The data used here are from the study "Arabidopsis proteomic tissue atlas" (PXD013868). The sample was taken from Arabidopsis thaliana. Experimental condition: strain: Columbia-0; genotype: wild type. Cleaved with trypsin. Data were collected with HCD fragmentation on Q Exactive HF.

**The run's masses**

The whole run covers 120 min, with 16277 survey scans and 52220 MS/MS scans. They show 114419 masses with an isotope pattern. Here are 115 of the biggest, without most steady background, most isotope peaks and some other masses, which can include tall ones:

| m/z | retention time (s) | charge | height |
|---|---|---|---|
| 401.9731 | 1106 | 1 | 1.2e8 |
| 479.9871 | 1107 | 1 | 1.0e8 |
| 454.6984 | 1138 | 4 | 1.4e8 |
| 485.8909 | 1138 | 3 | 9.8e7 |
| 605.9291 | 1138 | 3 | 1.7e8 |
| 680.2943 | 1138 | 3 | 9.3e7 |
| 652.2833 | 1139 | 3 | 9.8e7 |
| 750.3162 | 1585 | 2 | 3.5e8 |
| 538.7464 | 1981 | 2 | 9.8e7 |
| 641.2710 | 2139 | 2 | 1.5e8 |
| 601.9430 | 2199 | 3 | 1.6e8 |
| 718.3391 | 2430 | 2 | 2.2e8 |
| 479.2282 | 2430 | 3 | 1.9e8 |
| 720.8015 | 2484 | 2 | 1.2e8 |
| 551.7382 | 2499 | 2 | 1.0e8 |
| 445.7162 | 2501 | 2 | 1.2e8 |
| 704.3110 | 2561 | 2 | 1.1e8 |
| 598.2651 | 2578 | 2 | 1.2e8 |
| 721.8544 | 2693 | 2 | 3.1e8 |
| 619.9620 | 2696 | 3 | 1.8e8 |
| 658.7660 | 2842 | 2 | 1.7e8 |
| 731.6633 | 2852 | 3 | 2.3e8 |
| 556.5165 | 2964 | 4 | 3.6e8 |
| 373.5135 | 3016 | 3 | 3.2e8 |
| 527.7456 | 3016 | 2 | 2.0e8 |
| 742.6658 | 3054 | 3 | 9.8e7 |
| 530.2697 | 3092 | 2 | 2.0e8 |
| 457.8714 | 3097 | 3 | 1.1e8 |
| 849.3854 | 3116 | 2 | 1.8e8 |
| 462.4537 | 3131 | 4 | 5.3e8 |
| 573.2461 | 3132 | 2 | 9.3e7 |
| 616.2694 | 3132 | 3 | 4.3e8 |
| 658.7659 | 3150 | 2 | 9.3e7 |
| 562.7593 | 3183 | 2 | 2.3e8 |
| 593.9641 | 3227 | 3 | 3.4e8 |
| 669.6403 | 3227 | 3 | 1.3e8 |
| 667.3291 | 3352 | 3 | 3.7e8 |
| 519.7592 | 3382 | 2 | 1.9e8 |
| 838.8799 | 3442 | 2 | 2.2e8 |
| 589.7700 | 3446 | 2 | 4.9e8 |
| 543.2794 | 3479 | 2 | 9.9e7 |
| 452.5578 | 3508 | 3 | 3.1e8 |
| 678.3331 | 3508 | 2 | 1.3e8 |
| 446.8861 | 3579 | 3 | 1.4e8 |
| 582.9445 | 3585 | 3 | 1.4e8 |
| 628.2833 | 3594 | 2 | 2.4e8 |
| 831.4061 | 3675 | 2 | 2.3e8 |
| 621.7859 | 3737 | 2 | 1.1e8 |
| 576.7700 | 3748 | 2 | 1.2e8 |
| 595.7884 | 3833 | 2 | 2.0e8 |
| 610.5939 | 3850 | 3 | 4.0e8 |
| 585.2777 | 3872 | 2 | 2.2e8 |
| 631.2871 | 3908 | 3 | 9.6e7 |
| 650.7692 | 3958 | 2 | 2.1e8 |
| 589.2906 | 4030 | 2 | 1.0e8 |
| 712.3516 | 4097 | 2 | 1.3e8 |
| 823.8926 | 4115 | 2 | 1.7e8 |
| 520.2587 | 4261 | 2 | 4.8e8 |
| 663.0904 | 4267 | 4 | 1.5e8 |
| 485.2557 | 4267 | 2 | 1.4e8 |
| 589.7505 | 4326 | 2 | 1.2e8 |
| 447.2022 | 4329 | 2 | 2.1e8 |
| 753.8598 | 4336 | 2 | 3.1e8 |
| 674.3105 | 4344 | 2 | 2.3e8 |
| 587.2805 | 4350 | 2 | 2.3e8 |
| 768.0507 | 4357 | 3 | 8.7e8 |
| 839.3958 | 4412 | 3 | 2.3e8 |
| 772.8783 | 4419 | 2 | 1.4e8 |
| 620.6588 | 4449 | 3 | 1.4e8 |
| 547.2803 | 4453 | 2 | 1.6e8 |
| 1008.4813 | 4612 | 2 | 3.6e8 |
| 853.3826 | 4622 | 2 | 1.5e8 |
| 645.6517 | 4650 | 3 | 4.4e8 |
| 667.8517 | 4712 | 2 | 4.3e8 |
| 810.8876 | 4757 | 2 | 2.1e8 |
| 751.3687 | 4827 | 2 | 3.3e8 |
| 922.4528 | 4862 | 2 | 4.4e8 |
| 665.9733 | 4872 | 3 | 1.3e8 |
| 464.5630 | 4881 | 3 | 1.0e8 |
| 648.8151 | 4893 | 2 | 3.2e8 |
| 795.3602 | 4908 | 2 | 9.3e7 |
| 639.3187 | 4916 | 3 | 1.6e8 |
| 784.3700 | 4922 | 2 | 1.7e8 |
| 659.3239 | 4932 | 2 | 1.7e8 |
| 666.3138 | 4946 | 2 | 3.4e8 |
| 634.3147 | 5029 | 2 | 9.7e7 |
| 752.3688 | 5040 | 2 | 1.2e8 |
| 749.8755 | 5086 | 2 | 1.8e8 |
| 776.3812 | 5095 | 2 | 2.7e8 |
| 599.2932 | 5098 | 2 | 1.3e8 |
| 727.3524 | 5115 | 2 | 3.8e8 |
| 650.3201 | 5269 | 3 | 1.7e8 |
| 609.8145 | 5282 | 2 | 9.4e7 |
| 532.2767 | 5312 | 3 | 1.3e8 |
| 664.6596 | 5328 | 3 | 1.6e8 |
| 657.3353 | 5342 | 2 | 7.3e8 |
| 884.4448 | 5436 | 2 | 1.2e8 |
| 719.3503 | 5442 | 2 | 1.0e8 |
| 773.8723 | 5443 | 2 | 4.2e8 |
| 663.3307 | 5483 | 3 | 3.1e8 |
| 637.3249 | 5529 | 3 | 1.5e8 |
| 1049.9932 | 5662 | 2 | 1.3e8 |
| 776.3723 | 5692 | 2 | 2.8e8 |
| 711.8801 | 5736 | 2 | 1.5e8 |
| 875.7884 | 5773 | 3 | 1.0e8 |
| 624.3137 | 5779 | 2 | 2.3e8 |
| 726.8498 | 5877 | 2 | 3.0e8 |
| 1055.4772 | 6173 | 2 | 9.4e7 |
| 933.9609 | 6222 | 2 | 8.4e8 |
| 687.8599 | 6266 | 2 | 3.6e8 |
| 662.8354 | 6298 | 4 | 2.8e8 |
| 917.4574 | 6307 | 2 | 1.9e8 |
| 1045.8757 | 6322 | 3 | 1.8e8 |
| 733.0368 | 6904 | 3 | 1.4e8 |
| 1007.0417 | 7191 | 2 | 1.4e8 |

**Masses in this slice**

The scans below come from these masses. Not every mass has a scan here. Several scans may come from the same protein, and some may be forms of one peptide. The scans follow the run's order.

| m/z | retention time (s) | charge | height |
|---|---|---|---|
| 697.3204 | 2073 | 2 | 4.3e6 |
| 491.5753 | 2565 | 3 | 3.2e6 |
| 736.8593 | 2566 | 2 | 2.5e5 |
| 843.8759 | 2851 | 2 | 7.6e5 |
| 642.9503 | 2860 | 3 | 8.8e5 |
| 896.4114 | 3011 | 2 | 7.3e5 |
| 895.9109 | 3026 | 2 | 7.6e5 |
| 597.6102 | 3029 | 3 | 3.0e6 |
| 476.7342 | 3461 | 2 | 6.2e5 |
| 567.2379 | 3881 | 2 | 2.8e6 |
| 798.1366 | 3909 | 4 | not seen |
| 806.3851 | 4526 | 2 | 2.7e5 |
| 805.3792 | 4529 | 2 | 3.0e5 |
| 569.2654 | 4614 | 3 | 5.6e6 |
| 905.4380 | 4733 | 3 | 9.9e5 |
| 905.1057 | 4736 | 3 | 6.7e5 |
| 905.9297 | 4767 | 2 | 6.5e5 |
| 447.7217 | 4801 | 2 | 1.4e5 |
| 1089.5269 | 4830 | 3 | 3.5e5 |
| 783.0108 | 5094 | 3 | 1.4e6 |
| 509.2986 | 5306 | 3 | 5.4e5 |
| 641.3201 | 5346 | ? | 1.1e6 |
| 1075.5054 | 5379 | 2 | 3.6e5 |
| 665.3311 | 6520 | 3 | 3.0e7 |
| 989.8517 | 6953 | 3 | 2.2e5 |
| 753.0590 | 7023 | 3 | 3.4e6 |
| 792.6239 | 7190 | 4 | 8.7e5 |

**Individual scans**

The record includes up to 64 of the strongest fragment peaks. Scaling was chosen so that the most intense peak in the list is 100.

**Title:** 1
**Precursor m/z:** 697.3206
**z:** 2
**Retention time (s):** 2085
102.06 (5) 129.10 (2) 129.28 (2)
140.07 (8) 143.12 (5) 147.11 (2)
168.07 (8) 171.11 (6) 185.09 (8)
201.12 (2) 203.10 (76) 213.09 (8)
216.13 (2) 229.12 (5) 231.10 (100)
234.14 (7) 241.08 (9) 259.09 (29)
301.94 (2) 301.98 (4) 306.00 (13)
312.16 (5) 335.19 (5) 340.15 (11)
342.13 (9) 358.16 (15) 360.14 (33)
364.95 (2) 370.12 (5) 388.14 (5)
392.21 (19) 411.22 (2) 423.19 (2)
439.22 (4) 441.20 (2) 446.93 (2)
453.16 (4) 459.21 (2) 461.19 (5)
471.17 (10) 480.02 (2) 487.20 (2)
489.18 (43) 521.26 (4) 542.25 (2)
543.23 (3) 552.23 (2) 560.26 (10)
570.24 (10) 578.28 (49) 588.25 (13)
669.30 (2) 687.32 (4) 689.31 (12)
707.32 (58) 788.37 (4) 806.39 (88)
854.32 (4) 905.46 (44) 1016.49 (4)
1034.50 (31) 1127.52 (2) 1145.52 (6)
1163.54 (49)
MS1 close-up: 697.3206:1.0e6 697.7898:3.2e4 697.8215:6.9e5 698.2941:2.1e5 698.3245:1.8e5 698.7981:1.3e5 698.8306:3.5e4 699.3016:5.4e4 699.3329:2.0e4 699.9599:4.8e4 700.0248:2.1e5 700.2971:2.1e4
Hits:
- TEEEVVEGEGTSK | 99%
Source protein: Translocase of chloroplast 132, chloroplastic (TOC132, Q9SLF3)
Annotation:
| m/z | ion |
|---|---|
| 147.11 | y1 |
| 234.14 | y2 |
| 335.19 | y3 |
| 392.21 | y4 |
| 521.26 | y5 |
| 578.28 | y6 |
| 707.32 | y7 |
| 806.39 | y8 |
| 905.46 | y9 |
| 1034.50 | y10 |
| 1163.54 | y11 |
| 231.10 | b2 |
| 360.14 | b3 |
| 489.18 | b4 |
| 588.25 | b5 |
| 687.32 | b6 |
| 129.10 | y1-H2O |
| 216.13 | y2-H2O |
| 689.31 | y7-H2O |
| 788.37 | y8-H2O |
| 1016.49 | y10-H2O |
| 1145.52 | y11-H2O |
| 213.09 | b2-H2O |
| 342.13 | b3-H2O |
| 471.17 | b4-H2O |
| 570.24 | b5-H2O |
| 203.10 | a2 |
| 461.19 | a4 |
| 560.26 | a5 |
| 201.12 | EV-CO internal |
| 229.12 | EV internal |
| 241.08 | EE-H2O internal |
| 259.09 | EE internal |
| 340.15 | EEV-H2O internal |
| 358.16 | EEV internal |
| 370.12 | EEE-H2O internal |
| 388.14 | EEE internal |
| 487.20 | EEEV internal |
| 102.06 | immonium E |

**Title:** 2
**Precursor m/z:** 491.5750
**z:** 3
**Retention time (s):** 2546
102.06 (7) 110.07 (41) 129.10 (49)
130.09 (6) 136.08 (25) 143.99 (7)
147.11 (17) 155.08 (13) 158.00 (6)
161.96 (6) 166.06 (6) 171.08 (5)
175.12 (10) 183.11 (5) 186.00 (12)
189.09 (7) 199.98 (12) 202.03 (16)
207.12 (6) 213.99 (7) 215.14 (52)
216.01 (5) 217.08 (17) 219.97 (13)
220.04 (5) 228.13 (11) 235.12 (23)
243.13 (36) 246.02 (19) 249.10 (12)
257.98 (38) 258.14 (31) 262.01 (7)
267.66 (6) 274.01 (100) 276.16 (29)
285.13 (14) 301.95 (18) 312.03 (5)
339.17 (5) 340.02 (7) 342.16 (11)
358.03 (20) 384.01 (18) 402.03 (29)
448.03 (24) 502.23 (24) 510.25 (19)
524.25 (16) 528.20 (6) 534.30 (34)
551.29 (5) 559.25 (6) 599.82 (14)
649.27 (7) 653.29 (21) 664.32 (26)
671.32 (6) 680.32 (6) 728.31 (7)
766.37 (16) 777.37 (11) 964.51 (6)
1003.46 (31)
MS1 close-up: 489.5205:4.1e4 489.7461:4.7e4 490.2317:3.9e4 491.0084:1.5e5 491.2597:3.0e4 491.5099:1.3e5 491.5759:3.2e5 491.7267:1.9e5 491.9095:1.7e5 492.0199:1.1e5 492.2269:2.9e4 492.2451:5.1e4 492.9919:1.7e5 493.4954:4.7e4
Hits:
- IELNPEKEEDEK | 99%
Source protein: Methionine--tRNA ligase, chloroplastic/mitochondrial (OVA1, Q9M2T9)
Annotation:
| m/z | ion |
|---|---|
| 147.11 | y1 |
| 276.16 | y2 |
| 649.27 | y5 |
| 777.37 | y6 |
| 1003.46 | y8 |
| 502.23 | y8^2 |
| 559.25 | y9^2 |
| 680.32 | y11^2 |
| 243.13 | b2 |
| 129.10 | y1-H2O |
| 130.09 | y1-NH3 |
| 258.14 | y2-H2O |
| 671.32 | y11-H2O^2 |
| 215.14 | a2 |
| 728.31 | PEKEED internal |
| 102.06 | immonium E |
Probably mixed in: HFGPAPGVPHSNTKPYVR/4 at m/z 491.01, with y1 175.12, b2 285.13, b3 342.16, b5 510.25, y4 534.30, b7 664.32

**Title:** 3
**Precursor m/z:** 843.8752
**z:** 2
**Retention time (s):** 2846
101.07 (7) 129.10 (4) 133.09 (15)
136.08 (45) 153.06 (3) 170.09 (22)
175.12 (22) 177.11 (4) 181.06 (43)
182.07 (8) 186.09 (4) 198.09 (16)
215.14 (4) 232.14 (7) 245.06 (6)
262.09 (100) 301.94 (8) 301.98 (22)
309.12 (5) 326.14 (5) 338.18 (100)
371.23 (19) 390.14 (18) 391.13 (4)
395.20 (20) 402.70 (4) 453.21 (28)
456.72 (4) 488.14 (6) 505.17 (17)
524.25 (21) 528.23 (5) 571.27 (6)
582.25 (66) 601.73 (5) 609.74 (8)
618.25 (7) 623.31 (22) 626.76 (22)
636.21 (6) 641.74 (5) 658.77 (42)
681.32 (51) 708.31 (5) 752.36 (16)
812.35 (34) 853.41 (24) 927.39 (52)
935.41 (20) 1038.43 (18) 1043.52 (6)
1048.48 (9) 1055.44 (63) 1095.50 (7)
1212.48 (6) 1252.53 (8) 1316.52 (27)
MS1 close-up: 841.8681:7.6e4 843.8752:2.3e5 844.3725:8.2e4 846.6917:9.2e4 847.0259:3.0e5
Hits:
- ELKNM(ox)QDMVEDYR | 99%
Source protein: Keratin, type II cytoskeletal 1 (KRT1, P04264, Homo sapiens) (or a close relative), a common contaminant
Annotation:
| m/z | ion |
|---|---|
| 175.12 | y1 |
| 338.18 | y2 |
| 453.21 | y3 |
| 582.25 | y4 |
| 681.32 | y5 |
| 812.35 | y6 |
| 927.39 | y7 |
| 1055.44 | y8 |
| 528.23 | y8^2 |
| 1316.52 | y10 |
| 658.77 | y10^2 |
| 371.23 | b3 |
| 1038.43 | y8-NH3 |
| 1252.53 | y10-CH4SO |
| 626.76 | y10-CH4SO^2 |
| 215.14 | a2 |
| 262.09 | NM(ox) internal |
| 390.14 | NM(ox)Q internal |
| 505.17 | NM(ox)QD internal |
| 101.07 | immonium Q |
| 136.08 | immonium Y |

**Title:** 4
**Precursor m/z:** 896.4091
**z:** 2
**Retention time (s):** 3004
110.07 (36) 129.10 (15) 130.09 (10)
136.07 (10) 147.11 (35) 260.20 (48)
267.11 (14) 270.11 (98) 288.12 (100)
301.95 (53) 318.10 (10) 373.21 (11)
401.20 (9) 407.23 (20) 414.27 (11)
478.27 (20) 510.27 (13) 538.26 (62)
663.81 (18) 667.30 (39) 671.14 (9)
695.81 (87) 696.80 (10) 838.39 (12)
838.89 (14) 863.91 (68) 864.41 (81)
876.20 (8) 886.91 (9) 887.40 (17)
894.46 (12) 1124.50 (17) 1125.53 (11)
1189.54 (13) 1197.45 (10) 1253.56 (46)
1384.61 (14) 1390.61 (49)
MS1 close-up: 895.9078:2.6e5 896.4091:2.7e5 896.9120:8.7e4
Hits:
- DTAIHEDDSETVAM(ox)IK as its M+1 isotope | 99%
Source protein: NifU-like protein 5, mitochondrial (NIFU5, Q9C8J2)
Annotation:
| m/z | ion |
|---|---|
| 147.11 | y1 |
| 260.20 | y2 |
| 407.23 | y3 |
| 478.27 | y4 |
| 894.46 | y8 |
| 1124.50 | y10 |
| 1253.56 | y11 |
| 1390.61 | y12 |
| 695.81 | y12^2 |
| 838.39 | y15^2 |
| 288.12 | b3 |
| 401.20 | b4 |
| 538.26 | b5 |
| 667.30 | b6 |
| 129.10 | y1-H2O |
| 130.09 | y1-NH3 |
| 414.27 | y4-CH4SO |
| 663.81 | y12-CH4SO^2 |
| 270.11 | b3-H2O |
| 373.21 | a4 |
| 510.27 | a5 |
| 863.91 | precursor-CH4SO^2 |
| 886.91 | precursor-H2O^2 |
| 887.40 | precursor-NH3^2 |
| 267.11 | HE internal |
| 110.07 | immonium H |
| 838.89 | y15^2 iso1 |
| 864.41 | precursor-CH4SO^2 iso1 |

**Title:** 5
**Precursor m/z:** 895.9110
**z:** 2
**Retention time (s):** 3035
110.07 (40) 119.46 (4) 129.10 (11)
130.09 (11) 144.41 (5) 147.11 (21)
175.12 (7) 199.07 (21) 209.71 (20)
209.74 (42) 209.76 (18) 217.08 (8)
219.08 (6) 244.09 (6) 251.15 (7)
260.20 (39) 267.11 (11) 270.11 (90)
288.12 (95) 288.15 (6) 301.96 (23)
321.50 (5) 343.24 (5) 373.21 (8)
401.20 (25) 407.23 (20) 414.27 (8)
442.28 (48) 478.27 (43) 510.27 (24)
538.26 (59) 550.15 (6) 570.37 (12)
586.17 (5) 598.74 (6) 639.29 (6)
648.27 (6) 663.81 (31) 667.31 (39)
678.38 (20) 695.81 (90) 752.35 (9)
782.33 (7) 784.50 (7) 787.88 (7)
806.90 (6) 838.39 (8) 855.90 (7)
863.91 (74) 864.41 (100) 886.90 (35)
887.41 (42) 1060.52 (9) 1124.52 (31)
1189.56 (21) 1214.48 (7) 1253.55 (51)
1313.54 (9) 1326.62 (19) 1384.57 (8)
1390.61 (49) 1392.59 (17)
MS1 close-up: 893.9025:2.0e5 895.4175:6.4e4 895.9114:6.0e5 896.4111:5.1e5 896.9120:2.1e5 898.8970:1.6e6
Hits:
- DTAIHEDDSETVAM(ox)IK | 99%
Source protein: NifU-like protein 5, mitochondrial (NIFU5, Q9C8J2)
Annotation:
| m/z | ion |
|---|---|
| 147.11 | y1 |
| 260.20 | y2 |
| 407.23 | y3 |
| 478.27 | y4 |
| 678.38 | y6 |
| 1124.52 | y10 |
| 1253.55 | y11 |
| 1390.61 | y12 |
| 695.81 | y12^2 |
| 752.35 | y13^2 |
| 787.88 | y14^2 |
| 838.39 | y15^2 |
| 217.08 | b2 |
| 288.12 | b3 |
| 401.20 | b4 |
| 538.26 | b5 |
| 667.31 | b6 |
| 782.33 | b7 |
| 1214.48 | b11 |
| 1313.54 | b12 |
| 1384.57 | b13 |
| 129.10 | y1-H2O |
| 130.09 | y1-NH3 |
| 414.27 | y4-CH4SO |
| 1060.52 | y10-CH4SO |
| 1189.56 | y11-CH4SO |
| 663.81 | y12-CH4SO^2 |
| 199.07 | b2-H2O |
| 270.11 | b3-H2O |
| 598.74 | b11-H2O^2 |
| 648.27 | b12-H2O^2 |
| 373.21 | a4 |
| 863.91 | precursor-CH4SO^2 |
| 886.90 | precursor-H2O^2 |
| 887.41 | precursor-NH3^2 |
| 219.08 | AM(ox) internal |
| 251.15 | IH internal |
| 267.11 | HE internal |
| 110.07 | immonium H |
| 864.41 | precursor-CH4SO^2 iso1 |

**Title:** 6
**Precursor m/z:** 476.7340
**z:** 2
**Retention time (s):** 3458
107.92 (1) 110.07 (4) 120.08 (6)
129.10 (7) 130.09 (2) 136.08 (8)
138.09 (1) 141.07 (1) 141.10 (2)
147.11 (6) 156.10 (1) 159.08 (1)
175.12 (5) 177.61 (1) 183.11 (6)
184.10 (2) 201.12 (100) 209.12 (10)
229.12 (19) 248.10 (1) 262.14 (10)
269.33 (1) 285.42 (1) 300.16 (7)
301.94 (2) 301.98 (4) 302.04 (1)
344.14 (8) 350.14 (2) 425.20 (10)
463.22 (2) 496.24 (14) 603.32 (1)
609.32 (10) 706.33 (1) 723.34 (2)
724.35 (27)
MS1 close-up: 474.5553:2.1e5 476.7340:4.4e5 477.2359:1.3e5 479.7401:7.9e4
Hits:
- DLDIAYDK | 99%
Source protein: Methionine--tRNA ligase, chloroplastic/mitochondrial (OVA1, Q9M2T9)
Annotation:
| m/z | ion |
|---|---|
| 147.11 | y1 |
| 262.14 | y2 |
| 425.20 | y3 |
| 496.24 | y4 |
| 609.32 | y5 |
| 724.35 | y6 |
| 229.12 | b2 |
| 344.14 | b3 |
| 129.10 | y1-H2O |
| 130.09 | y1-NH3 |
| 201.12 | a2 |
| 300.16 | DIA internal |
| 350.14 | AYD internal |
| 463.22 | DIAY internal |
| 136.08 | immonium Y |

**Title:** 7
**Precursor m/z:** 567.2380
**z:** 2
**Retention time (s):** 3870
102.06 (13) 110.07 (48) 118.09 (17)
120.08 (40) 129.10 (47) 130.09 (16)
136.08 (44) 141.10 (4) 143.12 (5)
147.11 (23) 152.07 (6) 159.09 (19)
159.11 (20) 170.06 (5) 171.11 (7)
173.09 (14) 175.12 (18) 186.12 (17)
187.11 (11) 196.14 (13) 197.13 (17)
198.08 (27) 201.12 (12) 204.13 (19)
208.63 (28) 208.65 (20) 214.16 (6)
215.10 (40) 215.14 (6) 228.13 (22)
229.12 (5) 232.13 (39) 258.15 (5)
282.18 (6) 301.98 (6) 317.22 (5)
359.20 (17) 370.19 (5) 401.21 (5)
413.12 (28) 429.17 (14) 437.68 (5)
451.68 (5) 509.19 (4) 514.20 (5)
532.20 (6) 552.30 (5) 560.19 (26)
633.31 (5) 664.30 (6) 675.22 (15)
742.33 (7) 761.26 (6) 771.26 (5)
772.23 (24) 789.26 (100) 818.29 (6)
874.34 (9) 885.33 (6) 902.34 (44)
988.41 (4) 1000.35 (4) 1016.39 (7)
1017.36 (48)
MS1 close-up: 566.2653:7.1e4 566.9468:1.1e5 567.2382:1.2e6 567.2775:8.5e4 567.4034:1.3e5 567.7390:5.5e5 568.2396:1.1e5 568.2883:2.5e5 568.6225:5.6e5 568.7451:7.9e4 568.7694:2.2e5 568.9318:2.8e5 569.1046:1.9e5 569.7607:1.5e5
Hits:
- C(cam)DHFN(deam)NLNV | 95%
Source protein: Peroxidase 65 (PER65, Q9FJR1)
Annotation:
| m/z | ion |
|---|---|
| 118.09 | y1 |
| 232.13 | y2 |
| 413.12 | b3 |
| 560.19 | b4 |
| 675.22 | b5 |
| 789.26 | b6 |
| 902.34 | b7 |
| 451.68 | b7^2 |
| 1016.39 | b8 |
| 215.10 | y2-NH3 |
| 771.26 | b6-H2O |
| 772.23 | b6-NH3 |
| 885.33 | b7-NH3 |
| 532.20 | a4 |
| 761.26 | a6 |
| 228.13 | NL internal |
| 514.20 | HFN(deam)N internal |
| 110.07 | immonium H |
| 120.08 | immonium F |

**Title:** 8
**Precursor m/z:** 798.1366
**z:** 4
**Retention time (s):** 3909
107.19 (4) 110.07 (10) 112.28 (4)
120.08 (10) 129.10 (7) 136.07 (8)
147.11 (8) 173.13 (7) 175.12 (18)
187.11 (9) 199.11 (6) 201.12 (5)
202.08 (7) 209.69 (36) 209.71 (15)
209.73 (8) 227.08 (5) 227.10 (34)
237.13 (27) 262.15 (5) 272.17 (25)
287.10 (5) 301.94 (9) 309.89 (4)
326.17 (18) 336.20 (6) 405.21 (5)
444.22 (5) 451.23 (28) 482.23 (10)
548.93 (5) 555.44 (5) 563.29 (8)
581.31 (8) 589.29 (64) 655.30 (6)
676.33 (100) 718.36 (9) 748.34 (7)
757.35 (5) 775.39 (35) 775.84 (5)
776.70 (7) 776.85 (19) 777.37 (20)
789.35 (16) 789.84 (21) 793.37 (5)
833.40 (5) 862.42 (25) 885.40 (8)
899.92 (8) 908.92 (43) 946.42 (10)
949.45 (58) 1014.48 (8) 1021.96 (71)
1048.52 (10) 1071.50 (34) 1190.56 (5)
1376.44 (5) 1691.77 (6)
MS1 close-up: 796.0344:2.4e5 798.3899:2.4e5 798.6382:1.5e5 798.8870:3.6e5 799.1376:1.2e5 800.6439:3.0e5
Hits:
- VHVDPEITENSHVETEPEVVSSVSPTESR | 90%
Source protein: Translocase of chloroplast 132, chloroplastic (TOC132, Q9SLF3)
Annotation:
| m/z | ion |
|---|---|
| 175.12 | y1 |
| 262.15 | y2 |
| 589.29 | y5 |
| 676.33 | y6 |
| 775.39 | y7 |
| 862.42 | y8 |
| 949.45 | y9 |
| 1048.52 | y10 |
| 237.13 | b2 |
| 336.20 | b3 |
| 451.23 | b4 |
| 908.92 | b16^2 |
| 1021.96 | b18^2 |
| 1071.50 | b19^2 |
| 776.70 | b21^3 |
| 899.92 | b16-H2O^2 |
| 187.11 | VS internal |
| 199.11 | PT internal |
| 202.08 | NS internal |
| 227.10 | PE internal |
| 326.17 | PEV internal |
| 110.07 | immonium H |

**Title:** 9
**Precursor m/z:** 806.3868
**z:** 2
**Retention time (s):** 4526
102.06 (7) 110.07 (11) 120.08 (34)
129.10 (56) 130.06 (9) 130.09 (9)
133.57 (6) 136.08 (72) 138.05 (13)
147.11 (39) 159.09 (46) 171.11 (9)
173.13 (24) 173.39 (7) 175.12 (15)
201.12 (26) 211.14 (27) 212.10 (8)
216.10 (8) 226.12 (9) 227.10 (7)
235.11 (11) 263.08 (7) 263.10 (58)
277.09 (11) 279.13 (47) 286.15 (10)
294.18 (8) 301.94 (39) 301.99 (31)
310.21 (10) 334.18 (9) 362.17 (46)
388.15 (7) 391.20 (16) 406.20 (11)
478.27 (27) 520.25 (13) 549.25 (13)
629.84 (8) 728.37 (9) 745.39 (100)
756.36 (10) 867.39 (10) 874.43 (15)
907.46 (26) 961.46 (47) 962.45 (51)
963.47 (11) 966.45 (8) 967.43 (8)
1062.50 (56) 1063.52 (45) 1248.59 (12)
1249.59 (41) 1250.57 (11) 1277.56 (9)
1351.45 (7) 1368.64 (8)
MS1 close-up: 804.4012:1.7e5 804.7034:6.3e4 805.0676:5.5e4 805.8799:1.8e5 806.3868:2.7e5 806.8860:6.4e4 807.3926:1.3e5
Hits:
- FDVWTSEPASVSER as its M+2 isotope | 99%
Source protein: Transducin/WD40 repeat-like superfamily protein (At3g15470, A0A384KJP5)
Annotation:
| m/z | ion |
|---|---|
| 175.12 | y1 |
| 391.20 | y3 |
| 745.39 | y7 |
| 874.43 | y8 |
| 961.46 | y9 |
| 1062.50 | y10 |
| 1248.59 | y11 |
| 263.10 | b2 |
| 362.17 | b3 |
| 286.15 | y2-H2O |
| 728.37 | y7-NH3 |
| 235.11 | a2 |
| 334.18 | a3 |
| 102.06 | immonium E |
| 120.08 | immonium F |
| 159.09 | immonium W |
| 1249.59 | y11 iso1 |

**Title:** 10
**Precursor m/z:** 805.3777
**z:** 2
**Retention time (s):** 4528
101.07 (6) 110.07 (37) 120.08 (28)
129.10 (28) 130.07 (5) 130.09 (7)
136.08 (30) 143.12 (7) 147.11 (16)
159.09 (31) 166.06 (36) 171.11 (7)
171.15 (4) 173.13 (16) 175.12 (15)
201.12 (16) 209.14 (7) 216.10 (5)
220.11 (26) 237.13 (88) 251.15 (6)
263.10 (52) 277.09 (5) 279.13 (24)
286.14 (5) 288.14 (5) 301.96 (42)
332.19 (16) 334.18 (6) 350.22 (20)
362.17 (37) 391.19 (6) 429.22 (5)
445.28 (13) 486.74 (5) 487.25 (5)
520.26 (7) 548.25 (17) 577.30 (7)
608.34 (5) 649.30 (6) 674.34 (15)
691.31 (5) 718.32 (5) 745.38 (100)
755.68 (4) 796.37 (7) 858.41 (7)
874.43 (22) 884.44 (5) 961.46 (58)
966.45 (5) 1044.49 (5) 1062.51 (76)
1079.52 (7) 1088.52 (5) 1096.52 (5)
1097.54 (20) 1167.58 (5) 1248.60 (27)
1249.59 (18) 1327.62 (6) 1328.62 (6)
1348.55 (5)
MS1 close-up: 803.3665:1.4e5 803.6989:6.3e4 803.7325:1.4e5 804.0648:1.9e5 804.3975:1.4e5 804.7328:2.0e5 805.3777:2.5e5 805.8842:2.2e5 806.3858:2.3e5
Hits:
- FDVWTSEPASVSER | 99%
Source protein: Transducin/WD40 repeat-like superfamily protein (At3g15470, A0A384KJP5)
Annotation:
| m/z | ion |
|---|---|
| 175.12 | y1 |
| 391.19 | y3 |
| 577.30 | y5 |
| 745.38 | y7 |
| 874.43 | y8 |
| 961.46 | y9 |
| 1062.51 | y10 |
| 263.10 | b2 |
| 362.17 | b3 |
| 548.25 | b4 |
| 649.30 | b5 |
| 1044.49 | y10-H2O |
| 718.32 | b6-H2O |
| 334.18 | a3 |
| 796.37 | precursor-H2O^2 |
| 288.14 | WT internal |
| 120.08 | immonium F |
| 159.09 | immonium W |

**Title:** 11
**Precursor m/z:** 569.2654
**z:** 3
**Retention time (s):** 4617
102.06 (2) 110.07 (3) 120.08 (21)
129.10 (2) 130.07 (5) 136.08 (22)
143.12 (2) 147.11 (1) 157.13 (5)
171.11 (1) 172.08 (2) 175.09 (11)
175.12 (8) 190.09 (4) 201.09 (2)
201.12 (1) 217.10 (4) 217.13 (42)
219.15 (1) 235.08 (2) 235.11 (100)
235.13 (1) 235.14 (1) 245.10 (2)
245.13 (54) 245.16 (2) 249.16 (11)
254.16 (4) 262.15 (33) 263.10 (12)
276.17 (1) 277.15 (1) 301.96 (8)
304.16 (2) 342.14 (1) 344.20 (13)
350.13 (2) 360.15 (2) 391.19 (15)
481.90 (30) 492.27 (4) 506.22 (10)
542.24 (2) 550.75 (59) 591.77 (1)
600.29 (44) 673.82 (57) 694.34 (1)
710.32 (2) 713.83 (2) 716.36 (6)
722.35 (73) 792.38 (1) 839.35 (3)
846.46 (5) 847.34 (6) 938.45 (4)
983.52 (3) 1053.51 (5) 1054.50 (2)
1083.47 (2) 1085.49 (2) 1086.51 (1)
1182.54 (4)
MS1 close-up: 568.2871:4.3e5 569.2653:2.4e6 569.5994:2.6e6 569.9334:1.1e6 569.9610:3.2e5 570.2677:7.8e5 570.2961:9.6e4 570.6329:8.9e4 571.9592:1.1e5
Hits:
- DFPFVPRPEDDESR | 99%
Source protein: Flavin-containing monooxygenase FMO GS-OX5 (FMOGS-OX5, A8MRX0)
Annotation:
| m/z | ion |
|---|---|
| 175.12 | y1 |
| 262.15 | y2 |
| 391.19 | y3 |
| 506.22 | y4 |
| 847.34 | y7 |
| 550.75 | y9^2 |
| 600.29 | y10^2 |
| 673.82 | y11^2 |
| 722.35 | y12^2 |
| 481.90 | y12^3 |
| 263.10 | b2 |
| 360.15 | b3 |
| 245.10 | y4-NH3^2 |
| 1083.47 | y9-NH3 |
| 542.24 | y9-NH3^2 |
| 342.14 | b3-H2O |
| 235.11 | a2 |
| 217.13 | FP-CO internal |
| 245.13 | FP internal |
| 254.16 | PR internal |
| 344.20 | PFV internal |
| 710.32 | PRPEDD internal |
| 102.06 | immonium E |
| 120.08 | immonium F |

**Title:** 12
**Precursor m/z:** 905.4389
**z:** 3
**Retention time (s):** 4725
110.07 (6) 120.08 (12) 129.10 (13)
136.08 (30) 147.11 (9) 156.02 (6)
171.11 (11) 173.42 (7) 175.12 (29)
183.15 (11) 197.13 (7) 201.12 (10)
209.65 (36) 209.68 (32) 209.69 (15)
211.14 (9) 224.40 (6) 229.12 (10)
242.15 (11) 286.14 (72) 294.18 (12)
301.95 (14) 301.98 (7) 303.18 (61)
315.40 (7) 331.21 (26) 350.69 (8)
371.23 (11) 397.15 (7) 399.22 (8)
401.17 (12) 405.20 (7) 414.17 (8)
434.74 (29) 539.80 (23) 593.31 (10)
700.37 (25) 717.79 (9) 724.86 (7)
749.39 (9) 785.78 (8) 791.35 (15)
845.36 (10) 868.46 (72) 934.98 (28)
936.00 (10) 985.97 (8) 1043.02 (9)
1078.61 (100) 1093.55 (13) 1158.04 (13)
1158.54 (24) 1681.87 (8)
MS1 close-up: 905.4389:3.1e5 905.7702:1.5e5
Hits:
- IGDLDDDTPDYSSGALPLPAPGKDQR as its M+1 isotope | 90%
Source protein: hypothetical protein (AT9943_LOCUS17829, A0A7G2F923)
Annotation:
| m/z | ion |
|---|---|
| 175.12 | y1 |
| 303.18 | y2 |
| 700.37 | y6 |
| 350.69 | y6^2 |
| 868.46 | y8 |
| 434.74 | y8^2 |
| 1078.61 | y10 |
| 539.80 | y10^2 |
| 934.98 | y18^2 |
| 1043.02 | y20^2 |
| 1158.04 | y22^2 |
| 171.11 | b2 |
| 286.14 | b3 |
| 399.22 | b4 |
| 845.36 | b8 |
| 371.23 | a4 |
| 183.15 | LP-CO internal |
| 201.12 | DL-CO internal |
| 211.14 | LP internal |
| 229.12 | DL internal |
| 242.15 | GAL internal |
| 401.17 | GDLD internal |
| 136.08 | immonium Y |
| 1158.54 | y22^2 iso1 |

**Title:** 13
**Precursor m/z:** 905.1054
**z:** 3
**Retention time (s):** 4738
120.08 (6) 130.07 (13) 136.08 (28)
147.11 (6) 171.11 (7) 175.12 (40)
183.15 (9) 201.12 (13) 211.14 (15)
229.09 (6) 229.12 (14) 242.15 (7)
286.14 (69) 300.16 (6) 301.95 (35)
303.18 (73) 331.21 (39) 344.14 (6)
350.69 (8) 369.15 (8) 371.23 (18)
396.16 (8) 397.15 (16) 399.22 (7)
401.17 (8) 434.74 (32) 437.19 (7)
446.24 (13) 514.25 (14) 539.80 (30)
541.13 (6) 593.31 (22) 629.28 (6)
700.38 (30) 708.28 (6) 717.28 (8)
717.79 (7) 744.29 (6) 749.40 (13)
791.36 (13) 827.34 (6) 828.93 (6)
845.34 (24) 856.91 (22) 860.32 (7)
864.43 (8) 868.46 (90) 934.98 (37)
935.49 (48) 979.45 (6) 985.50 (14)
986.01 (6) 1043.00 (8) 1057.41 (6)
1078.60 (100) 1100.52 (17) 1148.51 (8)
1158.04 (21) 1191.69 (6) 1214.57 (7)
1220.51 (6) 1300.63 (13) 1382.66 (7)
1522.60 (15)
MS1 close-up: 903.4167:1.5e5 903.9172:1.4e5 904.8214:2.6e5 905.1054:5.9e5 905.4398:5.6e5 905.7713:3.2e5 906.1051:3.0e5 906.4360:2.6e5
Hits:
- IGDLDDDTPDYSSGALPLPAPGKDQR | 99%
Source protein: hypothetical protein (AT9943_LOCUS17829, A0A7G2F923)
Annotation:
| m/z | ion |
|---|---|
| 175.12 | y1 |
| 303.18 | y2 |
| 700.38 | y6 |
| 350.69 | y6^2 |
| 868.46 | y8 |
| 434.74 | y8^2 |
| 1078.60 | y10 |
| 539.80 | y10^2 |
| 1191.69 | y11 |
| 828.93 | y16^2 |
| 934.98 | y18^2 |
| 985.50 | y19^2 |
| 1043.00 | y20^2 |
| 1100.52 | y21^2 |
| 1158.04 | y22^2 |
| 1214.57 | y23^2 |
| 1300.63 | y25^2 |
| 171.11 | b2 |
| 286.14 | b3 |
| 399.22 | b4 |
| 514.25 | b5 |
| 629.28 | b6 |
| 845.34 | b8 |
| 1057.41 | b10 |
| 1220.51 | b11 |
| 1522.60 | b15 |
| 827.34 | b8-H2O |
| 371.23 | a4 |
| 183.15 | LP-CO internal |
| 201.12 | DL-CO internal |
| 211.14 | LP internal |
| 229.12 | DL internal |
| 242.15 | GAL internal |
| 344.14 | DLD internal |
| 401.17 | GDLD internal |
| 136.08 | immonium Y |
| 935.49 | y18^2 iso1 |

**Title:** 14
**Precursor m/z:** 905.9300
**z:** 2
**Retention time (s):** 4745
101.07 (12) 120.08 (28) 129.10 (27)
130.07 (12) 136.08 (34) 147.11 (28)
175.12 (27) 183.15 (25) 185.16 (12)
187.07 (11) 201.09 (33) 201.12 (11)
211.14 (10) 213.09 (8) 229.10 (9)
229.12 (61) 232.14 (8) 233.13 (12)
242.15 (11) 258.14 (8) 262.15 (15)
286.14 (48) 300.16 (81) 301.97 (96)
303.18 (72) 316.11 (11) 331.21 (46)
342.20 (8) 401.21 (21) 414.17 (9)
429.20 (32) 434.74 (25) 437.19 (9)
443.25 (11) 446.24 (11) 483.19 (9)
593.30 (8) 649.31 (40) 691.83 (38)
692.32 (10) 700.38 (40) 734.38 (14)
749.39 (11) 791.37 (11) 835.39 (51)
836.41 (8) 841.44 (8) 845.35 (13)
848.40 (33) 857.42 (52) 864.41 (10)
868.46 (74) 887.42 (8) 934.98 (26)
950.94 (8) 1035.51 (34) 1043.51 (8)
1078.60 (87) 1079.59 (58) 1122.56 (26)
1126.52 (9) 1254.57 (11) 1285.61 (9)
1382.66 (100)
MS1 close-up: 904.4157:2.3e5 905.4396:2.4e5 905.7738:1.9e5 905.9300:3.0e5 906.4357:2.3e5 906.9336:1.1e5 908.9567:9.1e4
Hits:
- LDAEPYSSIWGSETQK | 99%
Source protein: AP-5 complex subunit beta-like protein (At3g19870, Q9LT22)
Annotation:
| m/z | ion |
|---|---|
| 147.11 | y1 |
| 649.31 | y6 |
| 835.39 | y7 |
| 1035.51 | y9 |
| 1122.56 | y10 |
| 1285.61 | y11 |
| 1382.66 | y12 |
| 691.83 | y12^2 |
| 229.12 | b2 |
| 300.16 | b3 |
| 429.20 | b4 |
| 129.10 | y1-H2O |
| 258.14 | y2-NH3 |
| 201.12 | a2 |
| 316.11 | DAE internal |
| 101.07 | immonium Q |
| 136.08 | immonium Y |

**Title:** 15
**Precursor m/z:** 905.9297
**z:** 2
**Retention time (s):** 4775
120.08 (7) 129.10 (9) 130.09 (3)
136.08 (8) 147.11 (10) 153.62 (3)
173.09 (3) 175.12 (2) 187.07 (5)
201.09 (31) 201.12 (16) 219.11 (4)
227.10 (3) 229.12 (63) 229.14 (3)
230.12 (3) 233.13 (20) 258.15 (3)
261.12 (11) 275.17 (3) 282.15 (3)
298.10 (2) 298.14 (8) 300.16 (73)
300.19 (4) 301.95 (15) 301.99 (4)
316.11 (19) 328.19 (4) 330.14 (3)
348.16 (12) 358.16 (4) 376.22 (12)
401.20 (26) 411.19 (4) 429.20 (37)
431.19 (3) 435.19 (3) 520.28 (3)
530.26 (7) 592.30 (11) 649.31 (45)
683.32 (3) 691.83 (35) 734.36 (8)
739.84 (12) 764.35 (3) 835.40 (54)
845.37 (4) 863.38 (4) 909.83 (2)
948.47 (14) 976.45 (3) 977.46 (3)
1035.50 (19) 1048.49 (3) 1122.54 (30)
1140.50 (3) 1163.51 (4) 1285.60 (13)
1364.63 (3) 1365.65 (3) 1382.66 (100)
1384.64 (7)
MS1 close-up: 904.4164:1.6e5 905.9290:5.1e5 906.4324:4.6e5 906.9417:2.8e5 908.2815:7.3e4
The same precursor as scan 14. Shared peaks include that scan's y1, y6, y7, y9, y10, y11, y12 and y12^2.
Hits:
- LDAEPYSSIWGSETQK | 99%
Source protein: AP-5 complex subunit beta-like protein (At3g19870, Q9LT22)
Annotation:
| m/z | ion |
|---|---|
| 147.11 | y1 |
| 275.17 | y2 |
| 376.22 | y3 |
| 592.30 | y5 |
| 649.31 | y6 |
| 835.40 | y7 |
| 948.47 | y8 |
| 1035.50 | y9 |
| 1122.54 | y10 |
| 1285.60 | y11 |
| 1382.66 | y12 |
| 691.83 | y12^2 |
| 229.12 | b2 |
| 300.16 | b3 |
| 429.20 | b4 |
| 863.38 | b8 |
| 976.45 | b9 |
| 129.10 | y1-H2O |
| 130.09 | y1-NH3 |
| 258.15 | y2-NH3 |
| 1364.63 | y12-H2O |
| 683.32 | y12-NH3^2 |
| 282.15 | b3-H2O |
| 411.19 | b4-H2O |
| 845.37 | b8-H2O |
| 201.12 | a2 |
| 401.20 | a4 |
| 173.09 | AE-CO internal |
| 187.07 | DA internal |
| 201.09 | AE internal |
| 227.10 | EP internal |
| 233.13 | PY-CO internal |
| 261.12 | PY internal |
| 298.10 | DAE-H2O internal |
| 298.14 | AEP internal |
| 316.11 | DAE internal |
| 330.14 | PYS-H2O internal |
| 348.16 | PYS internal |
| 435.19 | PYSS internal |
| 136.08 | immonium Y |
| 977.46 | b9 iso1 |

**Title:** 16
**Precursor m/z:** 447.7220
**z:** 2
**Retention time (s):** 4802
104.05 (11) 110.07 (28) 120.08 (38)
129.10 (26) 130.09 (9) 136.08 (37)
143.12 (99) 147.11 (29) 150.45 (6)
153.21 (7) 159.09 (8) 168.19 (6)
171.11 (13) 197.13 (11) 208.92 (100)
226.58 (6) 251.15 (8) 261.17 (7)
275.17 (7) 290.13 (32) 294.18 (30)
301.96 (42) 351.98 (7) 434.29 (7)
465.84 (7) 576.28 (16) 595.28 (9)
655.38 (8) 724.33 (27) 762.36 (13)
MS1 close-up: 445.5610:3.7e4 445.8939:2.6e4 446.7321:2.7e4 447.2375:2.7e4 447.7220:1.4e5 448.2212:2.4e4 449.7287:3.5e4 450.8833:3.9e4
Hits:
- GLEWDFK | 70%
Source protein: Uncharacterized protein (At3g15860, A0A384KAQ6), if the peptide is right
Annotation:
| m/z | ion |
|---|---|
| 147.11 | y1 |
| 294.18 | y2 |
| 595.28 | y4 |
| 724.33 | y5 |
| 171.11 | b2 |
| 129.10 | y1-H2O |
| 130.09 | y1-NH3 |
| 143.12 | a2 |
| 120.08 | immonium F |
| 159.09 | immonium W |

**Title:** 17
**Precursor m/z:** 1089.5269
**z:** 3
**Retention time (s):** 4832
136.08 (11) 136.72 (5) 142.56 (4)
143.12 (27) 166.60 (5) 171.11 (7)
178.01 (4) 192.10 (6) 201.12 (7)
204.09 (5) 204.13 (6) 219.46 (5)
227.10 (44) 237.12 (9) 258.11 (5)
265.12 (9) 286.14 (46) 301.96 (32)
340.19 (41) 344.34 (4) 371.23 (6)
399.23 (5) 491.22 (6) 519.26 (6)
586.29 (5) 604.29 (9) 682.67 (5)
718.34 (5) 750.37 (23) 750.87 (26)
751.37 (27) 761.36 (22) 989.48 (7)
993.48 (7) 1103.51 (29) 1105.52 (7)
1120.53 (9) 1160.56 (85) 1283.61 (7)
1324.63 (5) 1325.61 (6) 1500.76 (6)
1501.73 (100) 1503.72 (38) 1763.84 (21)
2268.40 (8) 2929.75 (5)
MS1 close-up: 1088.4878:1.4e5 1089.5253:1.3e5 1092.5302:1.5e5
Hits: none found

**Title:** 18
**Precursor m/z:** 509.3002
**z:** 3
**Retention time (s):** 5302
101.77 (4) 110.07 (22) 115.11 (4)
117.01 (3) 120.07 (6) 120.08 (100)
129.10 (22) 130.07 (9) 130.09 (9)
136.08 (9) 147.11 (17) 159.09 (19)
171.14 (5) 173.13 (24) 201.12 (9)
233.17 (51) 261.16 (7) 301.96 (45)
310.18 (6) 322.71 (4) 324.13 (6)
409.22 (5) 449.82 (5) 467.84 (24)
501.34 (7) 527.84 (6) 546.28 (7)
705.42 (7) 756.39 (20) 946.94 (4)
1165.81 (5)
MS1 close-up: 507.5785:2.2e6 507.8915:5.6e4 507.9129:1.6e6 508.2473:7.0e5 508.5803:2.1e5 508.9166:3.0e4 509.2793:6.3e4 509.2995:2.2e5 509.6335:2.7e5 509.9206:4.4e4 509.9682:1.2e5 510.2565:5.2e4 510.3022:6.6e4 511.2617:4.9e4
Hits: none found

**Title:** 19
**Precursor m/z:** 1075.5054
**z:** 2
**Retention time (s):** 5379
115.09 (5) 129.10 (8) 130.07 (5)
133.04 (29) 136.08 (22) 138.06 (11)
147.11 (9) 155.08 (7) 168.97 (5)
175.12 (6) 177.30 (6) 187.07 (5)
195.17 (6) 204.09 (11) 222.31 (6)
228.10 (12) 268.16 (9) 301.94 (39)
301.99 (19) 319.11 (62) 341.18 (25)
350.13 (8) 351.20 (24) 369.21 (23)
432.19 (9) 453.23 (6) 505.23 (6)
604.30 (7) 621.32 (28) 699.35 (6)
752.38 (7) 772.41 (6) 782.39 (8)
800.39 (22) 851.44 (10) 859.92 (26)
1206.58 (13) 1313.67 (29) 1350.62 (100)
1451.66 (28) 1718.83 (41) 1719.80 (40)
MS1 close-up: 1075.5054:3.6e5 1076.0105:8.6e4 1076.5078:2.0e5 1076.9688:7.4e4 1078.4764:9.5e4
Hits:
- TGC(cam)LPGLTPEYDEIVNSER | 90%
Source protein: O-fucosyltransferase 20 (OFUT20, O64884)
Annotation:
| m/z | ion |
|---|---|
| 175.12 | y1 |
| 505.23 | y4 |
| 604.30 | y5 |
| 1350.62 | y11 |
| 1451.66 | y12 |
| 1718.83 | y15 |
| 859.92 | y15^2 |
| 319.11 | b3 |
| 432.19 | b4 |
| 699.35 | b7 |
| 800.39 | b8 |
| 782.39 | b8-H2O |
| 155.08 | PG internal |
| 268.16 | LPG internal |
| 369.21 | PGLT internal |
| 133.04 | immonium C(cam) |
| 136.08 | immonium Y |

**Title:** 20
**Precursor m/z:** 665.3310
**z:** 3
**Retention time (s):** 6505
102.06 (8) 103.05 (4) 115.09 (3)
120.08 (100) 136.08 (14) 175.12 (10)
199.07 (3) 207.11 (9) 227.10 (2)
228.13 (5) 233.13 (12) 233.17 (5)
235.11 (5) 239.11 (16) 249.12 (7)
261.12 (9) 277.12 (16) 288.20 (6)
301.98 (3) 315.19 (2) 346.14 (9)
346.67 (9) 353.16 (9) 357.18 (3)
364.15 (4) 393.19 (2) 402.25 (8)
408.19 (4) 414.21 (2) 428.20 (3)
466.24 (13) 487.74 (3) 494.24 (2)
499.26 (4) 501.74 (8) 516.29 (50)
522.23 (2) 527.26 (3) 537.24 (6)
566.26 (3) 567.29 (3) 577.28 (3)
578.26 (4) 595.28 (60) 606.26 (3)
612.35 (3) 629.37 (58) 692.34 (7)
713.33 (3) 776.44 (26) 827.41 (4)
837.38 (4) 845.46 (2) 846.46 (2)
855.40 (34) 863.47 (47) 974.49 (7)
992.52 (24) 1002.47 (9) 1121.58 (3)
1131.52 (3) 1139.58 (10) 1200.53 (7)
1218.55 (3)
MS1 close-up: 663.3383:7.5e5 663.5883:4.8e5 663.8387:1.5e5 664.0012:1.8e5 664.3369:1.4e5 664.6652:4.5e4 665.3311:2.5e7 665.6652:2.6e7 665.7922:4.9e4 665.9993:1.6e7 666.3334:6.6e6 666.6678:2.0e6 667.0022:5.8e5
Hits:
- THNLEPYFESFINNLR | 99%
Source protein: Keratin, type II cytoskeletal 1 (KRT1, P04264, Homo sapiens) (or a close relative), a common contaminant
Annotation:
| m/z | ion |
|---|---|
| 175.12 | y1 |
| 288.20 | y2 |
| 402.25 | y3 |
| 516.29 | y4 |
| 629.37 | y5 |
| 315.19 | y5^2 |
| 776.44 | y6 |
| 863.47 | y7 |
| 992.52 | y8 |
| 1139.58 | y9 |
| 239.11 | b2 |
| 353.16 | b3 |
| 466.24 | b4 |
| 595.28 | b5 |
| 692.34 | b6 |
| 346.67 | b6^2 |
| 855.40 | b7 |
| 428.20 | b7^2 |
| 1002.47 | b8 |
| 501.74 | b8^2 |
| 1131.52 | b9 |
| 566.26 | b9^2 |
| 1218.55 | b10 |
| 499.26 | y4-NH3 |
| 612.35 | y5-NH3 |
| 845.46 | y7-H2O |
| 1121.58 | y9-H2O |
| 577.28 | b5-H2O |
| 578.26 | b5-NH3 |
| 837.38 | b7-H2O |
| 1200.53 | b10-H2O |
| 567.29 | a5 |
| 827.41 | a7 |
| 207.11 | SF-CO internal |
| 227.10 | EP internal |
| 228.13 | NL internal |
| 233.13 | PY-CO internal |
| 235.11 | SF internal |
| 249.12 | FE-CO internal |
| 261.12 | PY internal |
| 277.12 | FE internal |
| 346.14 | FES-H2O internal |
| 357.18 | NLE internal |
| 364.15 | FES internal |
| 408.19 | PYF internal |
| 494.24 | HNLE internal |
| 537.24 | EPYF internal |
| 102.06 | immonium E |
| 120.08 | immonium F |
| 136.08 | immonium Y |
| 846.46 | y7-H2O iso1 |

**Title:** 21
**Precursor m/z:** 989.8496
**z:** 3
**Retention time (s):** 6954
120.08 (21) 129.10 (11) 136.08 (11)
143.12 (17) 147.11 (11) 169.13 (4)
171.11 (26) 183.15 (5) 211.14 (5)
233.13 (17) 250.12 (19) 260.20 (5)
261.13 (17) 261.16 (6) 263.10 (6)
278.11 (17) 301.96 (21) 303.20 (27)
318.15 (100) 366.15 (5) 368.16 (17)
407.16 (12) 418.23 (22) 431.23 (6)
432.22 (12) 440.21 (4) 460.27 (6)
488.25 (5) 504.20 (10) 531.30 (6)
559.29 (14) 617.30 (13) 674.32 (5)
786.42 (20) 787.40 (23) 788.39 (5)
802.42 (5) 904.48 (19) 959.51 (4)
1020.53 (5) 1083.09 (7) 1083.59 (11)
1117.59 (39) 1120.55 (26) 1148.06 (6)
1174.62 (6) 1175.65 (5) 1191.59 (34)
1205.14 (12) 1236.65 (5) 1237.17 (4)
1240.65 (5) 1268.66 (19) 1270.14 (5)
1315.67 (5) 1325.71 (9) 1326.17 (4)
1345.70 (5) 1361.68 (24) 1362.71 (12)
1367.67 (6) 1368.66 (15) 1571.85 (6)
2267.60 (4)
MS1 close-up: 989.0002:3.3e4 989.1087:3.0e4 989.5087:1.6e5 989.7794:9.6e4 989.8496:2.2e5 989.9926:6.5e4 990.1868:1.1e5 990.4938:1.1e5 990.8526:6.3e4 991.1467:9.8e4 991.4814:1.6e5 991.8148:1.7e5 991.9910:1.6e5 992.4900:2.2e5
Hits: not identified

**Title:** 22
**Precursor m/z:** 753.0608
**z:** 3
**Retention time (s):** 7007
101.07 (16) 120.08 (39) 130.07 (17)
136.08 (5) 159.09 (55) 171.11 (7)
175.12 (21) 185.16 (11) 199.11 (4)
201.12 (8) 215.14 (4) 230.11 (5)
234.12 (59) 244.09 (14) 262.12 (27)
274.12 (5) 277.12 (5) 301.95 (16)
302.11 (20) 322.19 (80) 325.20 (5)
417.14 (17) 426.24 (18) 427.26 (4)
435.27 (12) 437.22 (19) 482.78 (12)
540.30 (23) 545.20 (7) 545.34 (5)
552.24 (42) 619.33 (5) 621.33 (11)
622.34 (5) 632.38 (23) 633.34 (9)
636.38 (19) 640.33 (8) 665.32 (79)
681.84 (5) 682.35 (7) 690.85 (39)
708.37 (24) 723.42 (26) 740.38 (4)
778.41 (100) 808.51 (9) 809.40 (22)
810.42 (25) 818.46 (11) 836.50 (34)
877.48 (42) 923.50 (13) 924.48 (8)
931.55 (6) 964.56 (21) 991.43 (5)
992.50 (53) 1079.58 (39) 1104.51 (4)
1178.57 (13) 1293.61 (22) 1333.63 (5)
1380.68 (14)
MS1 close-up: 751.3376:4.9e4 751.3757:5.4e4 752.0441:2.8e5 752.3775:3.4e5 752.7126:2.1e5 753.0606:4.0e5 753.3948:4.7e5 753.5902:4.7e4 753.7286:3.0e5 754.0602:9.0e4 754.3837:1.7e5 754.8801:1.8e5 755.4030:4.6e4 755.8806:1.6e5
Hits:
- TPARPLSIQDWDVLIDDFR | 99%
Source protein: AP-5 complex subunit beta-like protein (At3g19870, Q9LT22)
Annotation:
| m/z | ion |
|---|---|
| 175.12 | y1 |
| 322.19 | y2 |
| 437.22 | y3 |
| 552.24 | y4 |
| 665.32 | y5 |
| 778.41 | y6 |
| 877.48 | y7 |
| 992.50 | y8 |
| 1178.57 | y9 |
| 1293.61 | y10 |
| 199.11 | b2 |
| 426.24 | b4 |
| 636.38 | b6 |
| 723.42 | b7 |
| 836.50 | b8 |
| 964.56 | b9 |
| 482.78 | b9^2 |
| 1079.58 | b10 |
| 540.30 | b10^2 |
| 633.34 | b11^2 |
| 1380.68 | b12 |
| 690.85 | b12^2 |
| 740.38 | b13^2 |
| 681.84 | b12-H2O^2 |
| 171.11 | a2 |
| 808.51 | a8 |
| 201.12 | LS internal |
| 244.09 | QD internal |
| 274.12 | DW-CO internal |
| 302.11 | DW internal |
| 325.20 | PAR internal |
| 417.14 | DWD internal |
| 545.20 | QDWD internal |
| 101.07 | immonium Q |
| 120.08 | immonium F |
| 159.09 | immonium W |
| 682.35 | b12-H2O^2 iso1 |

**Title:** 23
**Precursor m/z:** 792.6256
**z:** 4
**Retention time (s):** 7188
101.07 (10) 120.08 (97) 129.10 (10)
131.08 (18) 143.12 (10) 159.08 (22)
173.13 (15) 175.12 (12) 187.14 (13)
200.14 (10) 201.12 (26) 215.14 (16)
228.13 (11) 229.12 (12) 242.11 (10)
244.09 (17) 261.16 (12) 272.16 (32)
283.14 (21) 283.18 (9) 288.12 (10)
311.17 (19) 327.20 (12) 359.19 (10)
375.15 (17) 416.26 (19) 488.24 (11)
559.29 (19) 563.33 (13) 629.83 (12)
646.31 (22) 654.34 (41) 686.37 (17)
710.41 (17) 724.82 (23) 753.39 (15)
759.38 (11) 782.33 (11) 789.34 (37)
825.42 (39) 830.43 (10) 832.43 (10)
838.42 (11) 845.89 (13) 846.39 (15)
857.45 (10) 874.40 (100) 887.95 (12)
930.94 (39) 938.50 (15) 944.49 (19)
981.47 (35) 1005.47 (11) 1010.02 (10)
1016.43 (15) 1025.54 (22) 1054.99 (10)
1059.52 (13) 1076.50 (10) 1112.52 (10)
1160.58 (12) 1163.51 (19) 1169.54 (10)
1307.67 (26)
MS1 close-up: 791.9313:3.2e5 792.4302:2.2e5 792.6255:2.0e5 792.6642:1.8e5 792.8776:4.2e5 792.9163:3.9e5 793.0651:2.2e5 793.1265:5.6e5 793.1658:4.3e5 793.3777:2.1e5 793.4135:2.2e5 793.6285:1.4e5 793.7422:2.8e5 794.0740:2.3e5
Hits:
- SAISTADIANDFTLGIEGEVFSFSHC(cam)HNK | 99%
Source protein: Signal recognition particle receptor subunit beta (MSF3.15, A0A1P8AY88)
Annotation:
| m/z | ion |
|---|---|
| 261.16 | y2 |
| 131.08 | y2^2 |
| 782.33 | y6 |
| 1016.43 | y8 |
| 1163.51 | y9 |
| 724.82 | y12^2 |
| 789.34 | y13^2 |
| 845.89 | y14^2 |
| 874.40 | y15^2 |
| 930.94 | y16^2 |
| 981.47 | y17^2 |
| 1054.99 | y18^2 |
| 1112.52 | y19^2 |
| 1169.54 | y20^2 |
| 159.08 | b2 |
| 272.16 | b3 |
| 359.19 | b4 |
| 646.31 | b7 |
| 759.38 | b8 |
| 830.43 | b9 |
| 129.10 | y1-H2O |
| 173.13 | IS-CO internal |
| 187.14 | TL-CO internal |
| 201.12 | IS internal |
| 215.14 | TL internal |
| 229.12 | DI internal |
| 288.12 | TAD internal |
| 375.15 | STAD internal |
| 120.08 | immonium F |
| 846.39 | y14^2 iso1 |

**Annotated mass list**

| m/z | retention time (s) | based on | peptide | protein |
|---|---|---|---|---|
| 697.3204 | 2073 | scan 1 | TEEEVVEGEGTSK | TOC132 |
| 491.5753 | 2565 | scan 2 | IELNPEKEEDEK | OVA1 |
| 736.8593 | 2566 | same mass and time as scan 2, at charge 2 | IELNPEKEEDEK | OVA1 |
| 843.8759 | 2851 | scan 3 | ELKNM(ox)QDMVEDYR | KRT1 of Homo sapiens (or a close relative), a contaminant |
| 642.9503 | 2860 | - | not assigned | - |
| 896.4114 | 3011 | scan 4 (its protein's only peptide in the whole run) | DTAIHEDDSETVAM(ox)IK as its M+1 isotope | NIFU5 (rests on one peptide) |
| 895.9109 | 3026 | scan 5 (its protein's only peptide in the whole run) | DTAIHEDDSETVAM(ox)IK | NIFU5 (rests on one peptide) |
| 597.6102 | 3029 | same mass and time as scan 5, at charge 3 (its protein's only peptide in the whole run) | DTAIHEDDSETVAM(ox)IK | NIFU5 (rests on one peptide) |
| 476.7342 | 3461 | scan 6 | DLDIAYDK | OVA1 |
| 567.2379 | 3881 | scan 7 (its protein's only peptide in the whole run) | C(cam)DHFN(deam)NLNV | PER65 (rests on one peptide) |
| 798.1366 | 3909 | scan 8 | VHVDPEITENSHVETEPEVVSSVSPTESR | TOC132 |
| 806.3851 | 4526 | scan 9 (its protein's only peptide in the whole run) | FDVWTSEPASVSER as its M+2 isotope | Transducin/WD40 repeat-like superfamily protein (A0A384KJP5) (rests on one peptide) |
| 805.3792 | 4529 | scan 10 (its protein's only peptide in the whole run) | FDVWTSEPASVSER | Transducin/WD40 repeat-like superfamily protein (A0A384KJP5) (rests on one peptide) |
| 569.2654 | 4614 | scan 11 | DFPFVPRPEDDESR | FMOGS-OX5 |
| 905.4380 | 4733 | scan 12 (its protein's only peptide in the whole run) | IGDLDDDTPDYSSGALPLPAPGKDQR as its M+1 isotope | hypothetical protein (A0A7G2F923) (rests on one peptide) |
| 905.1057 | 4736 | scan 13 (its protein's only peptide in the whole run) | IGDLDDDTPDYSSGALPLPAPGKDQR | hypothetical protein (A0A7G2F923) (rests on one peptide) |
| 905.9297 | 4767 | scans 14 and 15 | LDAEPYSSIWGSETQK | AP-5 complex subunit beta-like protein (Q9LT22) |
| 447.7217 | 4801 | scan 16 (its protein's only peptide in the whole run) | GLEWDFK (uncertain) | Uncharacterized protein (A0A384KAQ6), if the peptide is right (rests on one peptide) |
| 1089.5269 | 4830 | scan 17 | not assigned | - |
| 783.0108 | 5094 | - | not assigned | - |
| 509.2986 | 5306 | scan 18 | not assigned | - |
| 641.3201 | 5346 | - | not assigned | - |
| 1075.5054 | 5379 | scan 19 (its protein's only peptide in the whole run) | TGC(cam)LPGLTPEYDEIVNSER | OFUT20 (rests on one peptide) |
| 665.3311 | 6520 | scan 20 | THNLEPYFESFINNLR | KRT1 of Homo sapiens (or a close relative), a contaminant |
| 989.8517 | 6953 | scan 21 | not assigned | - |
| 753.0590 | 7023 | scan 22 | TPARPLSIQDWDVLIDDFR | AP-5 complex subunit beta-like protein (Q9LT22) |
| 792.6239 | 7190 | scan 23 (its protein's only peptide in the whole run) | SAISTADIANDFTLGIEGEVFSFSHC(cam)HNK | MSF3.15 (rests on one peptide) |

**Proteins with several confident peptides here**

- Scans 1 and 8: 2 peptides of Translocase of chloroplast 132, chloroplastic (TOC132, Q9SLF3). These scans cover residues 253-265 and 413-441 of its 1206 residues.
- Scans 2 and 6: 2 peptides of Methionine--tRNA ligase, chloroplastic/mitochondrial (OVA1, Q9M2T9). These scans cover residues 150-157 and 580-591 of its 616 residues.
- Scans 3 and 20: 2 peptides of Keratin, type II cytoskeletal 1 (KRT1, P04264, Homo sapiens), a common contaminant. These scans cover residues 224-239 and 255-267 of its 644 residues.
- Scans 14, 15 and 22: 2 peptides of AP-5 complex subunit beta-like protein (At3g19870, Q9LT22). These scans cover residues 9-27 and 782-797 of its 1117 residues.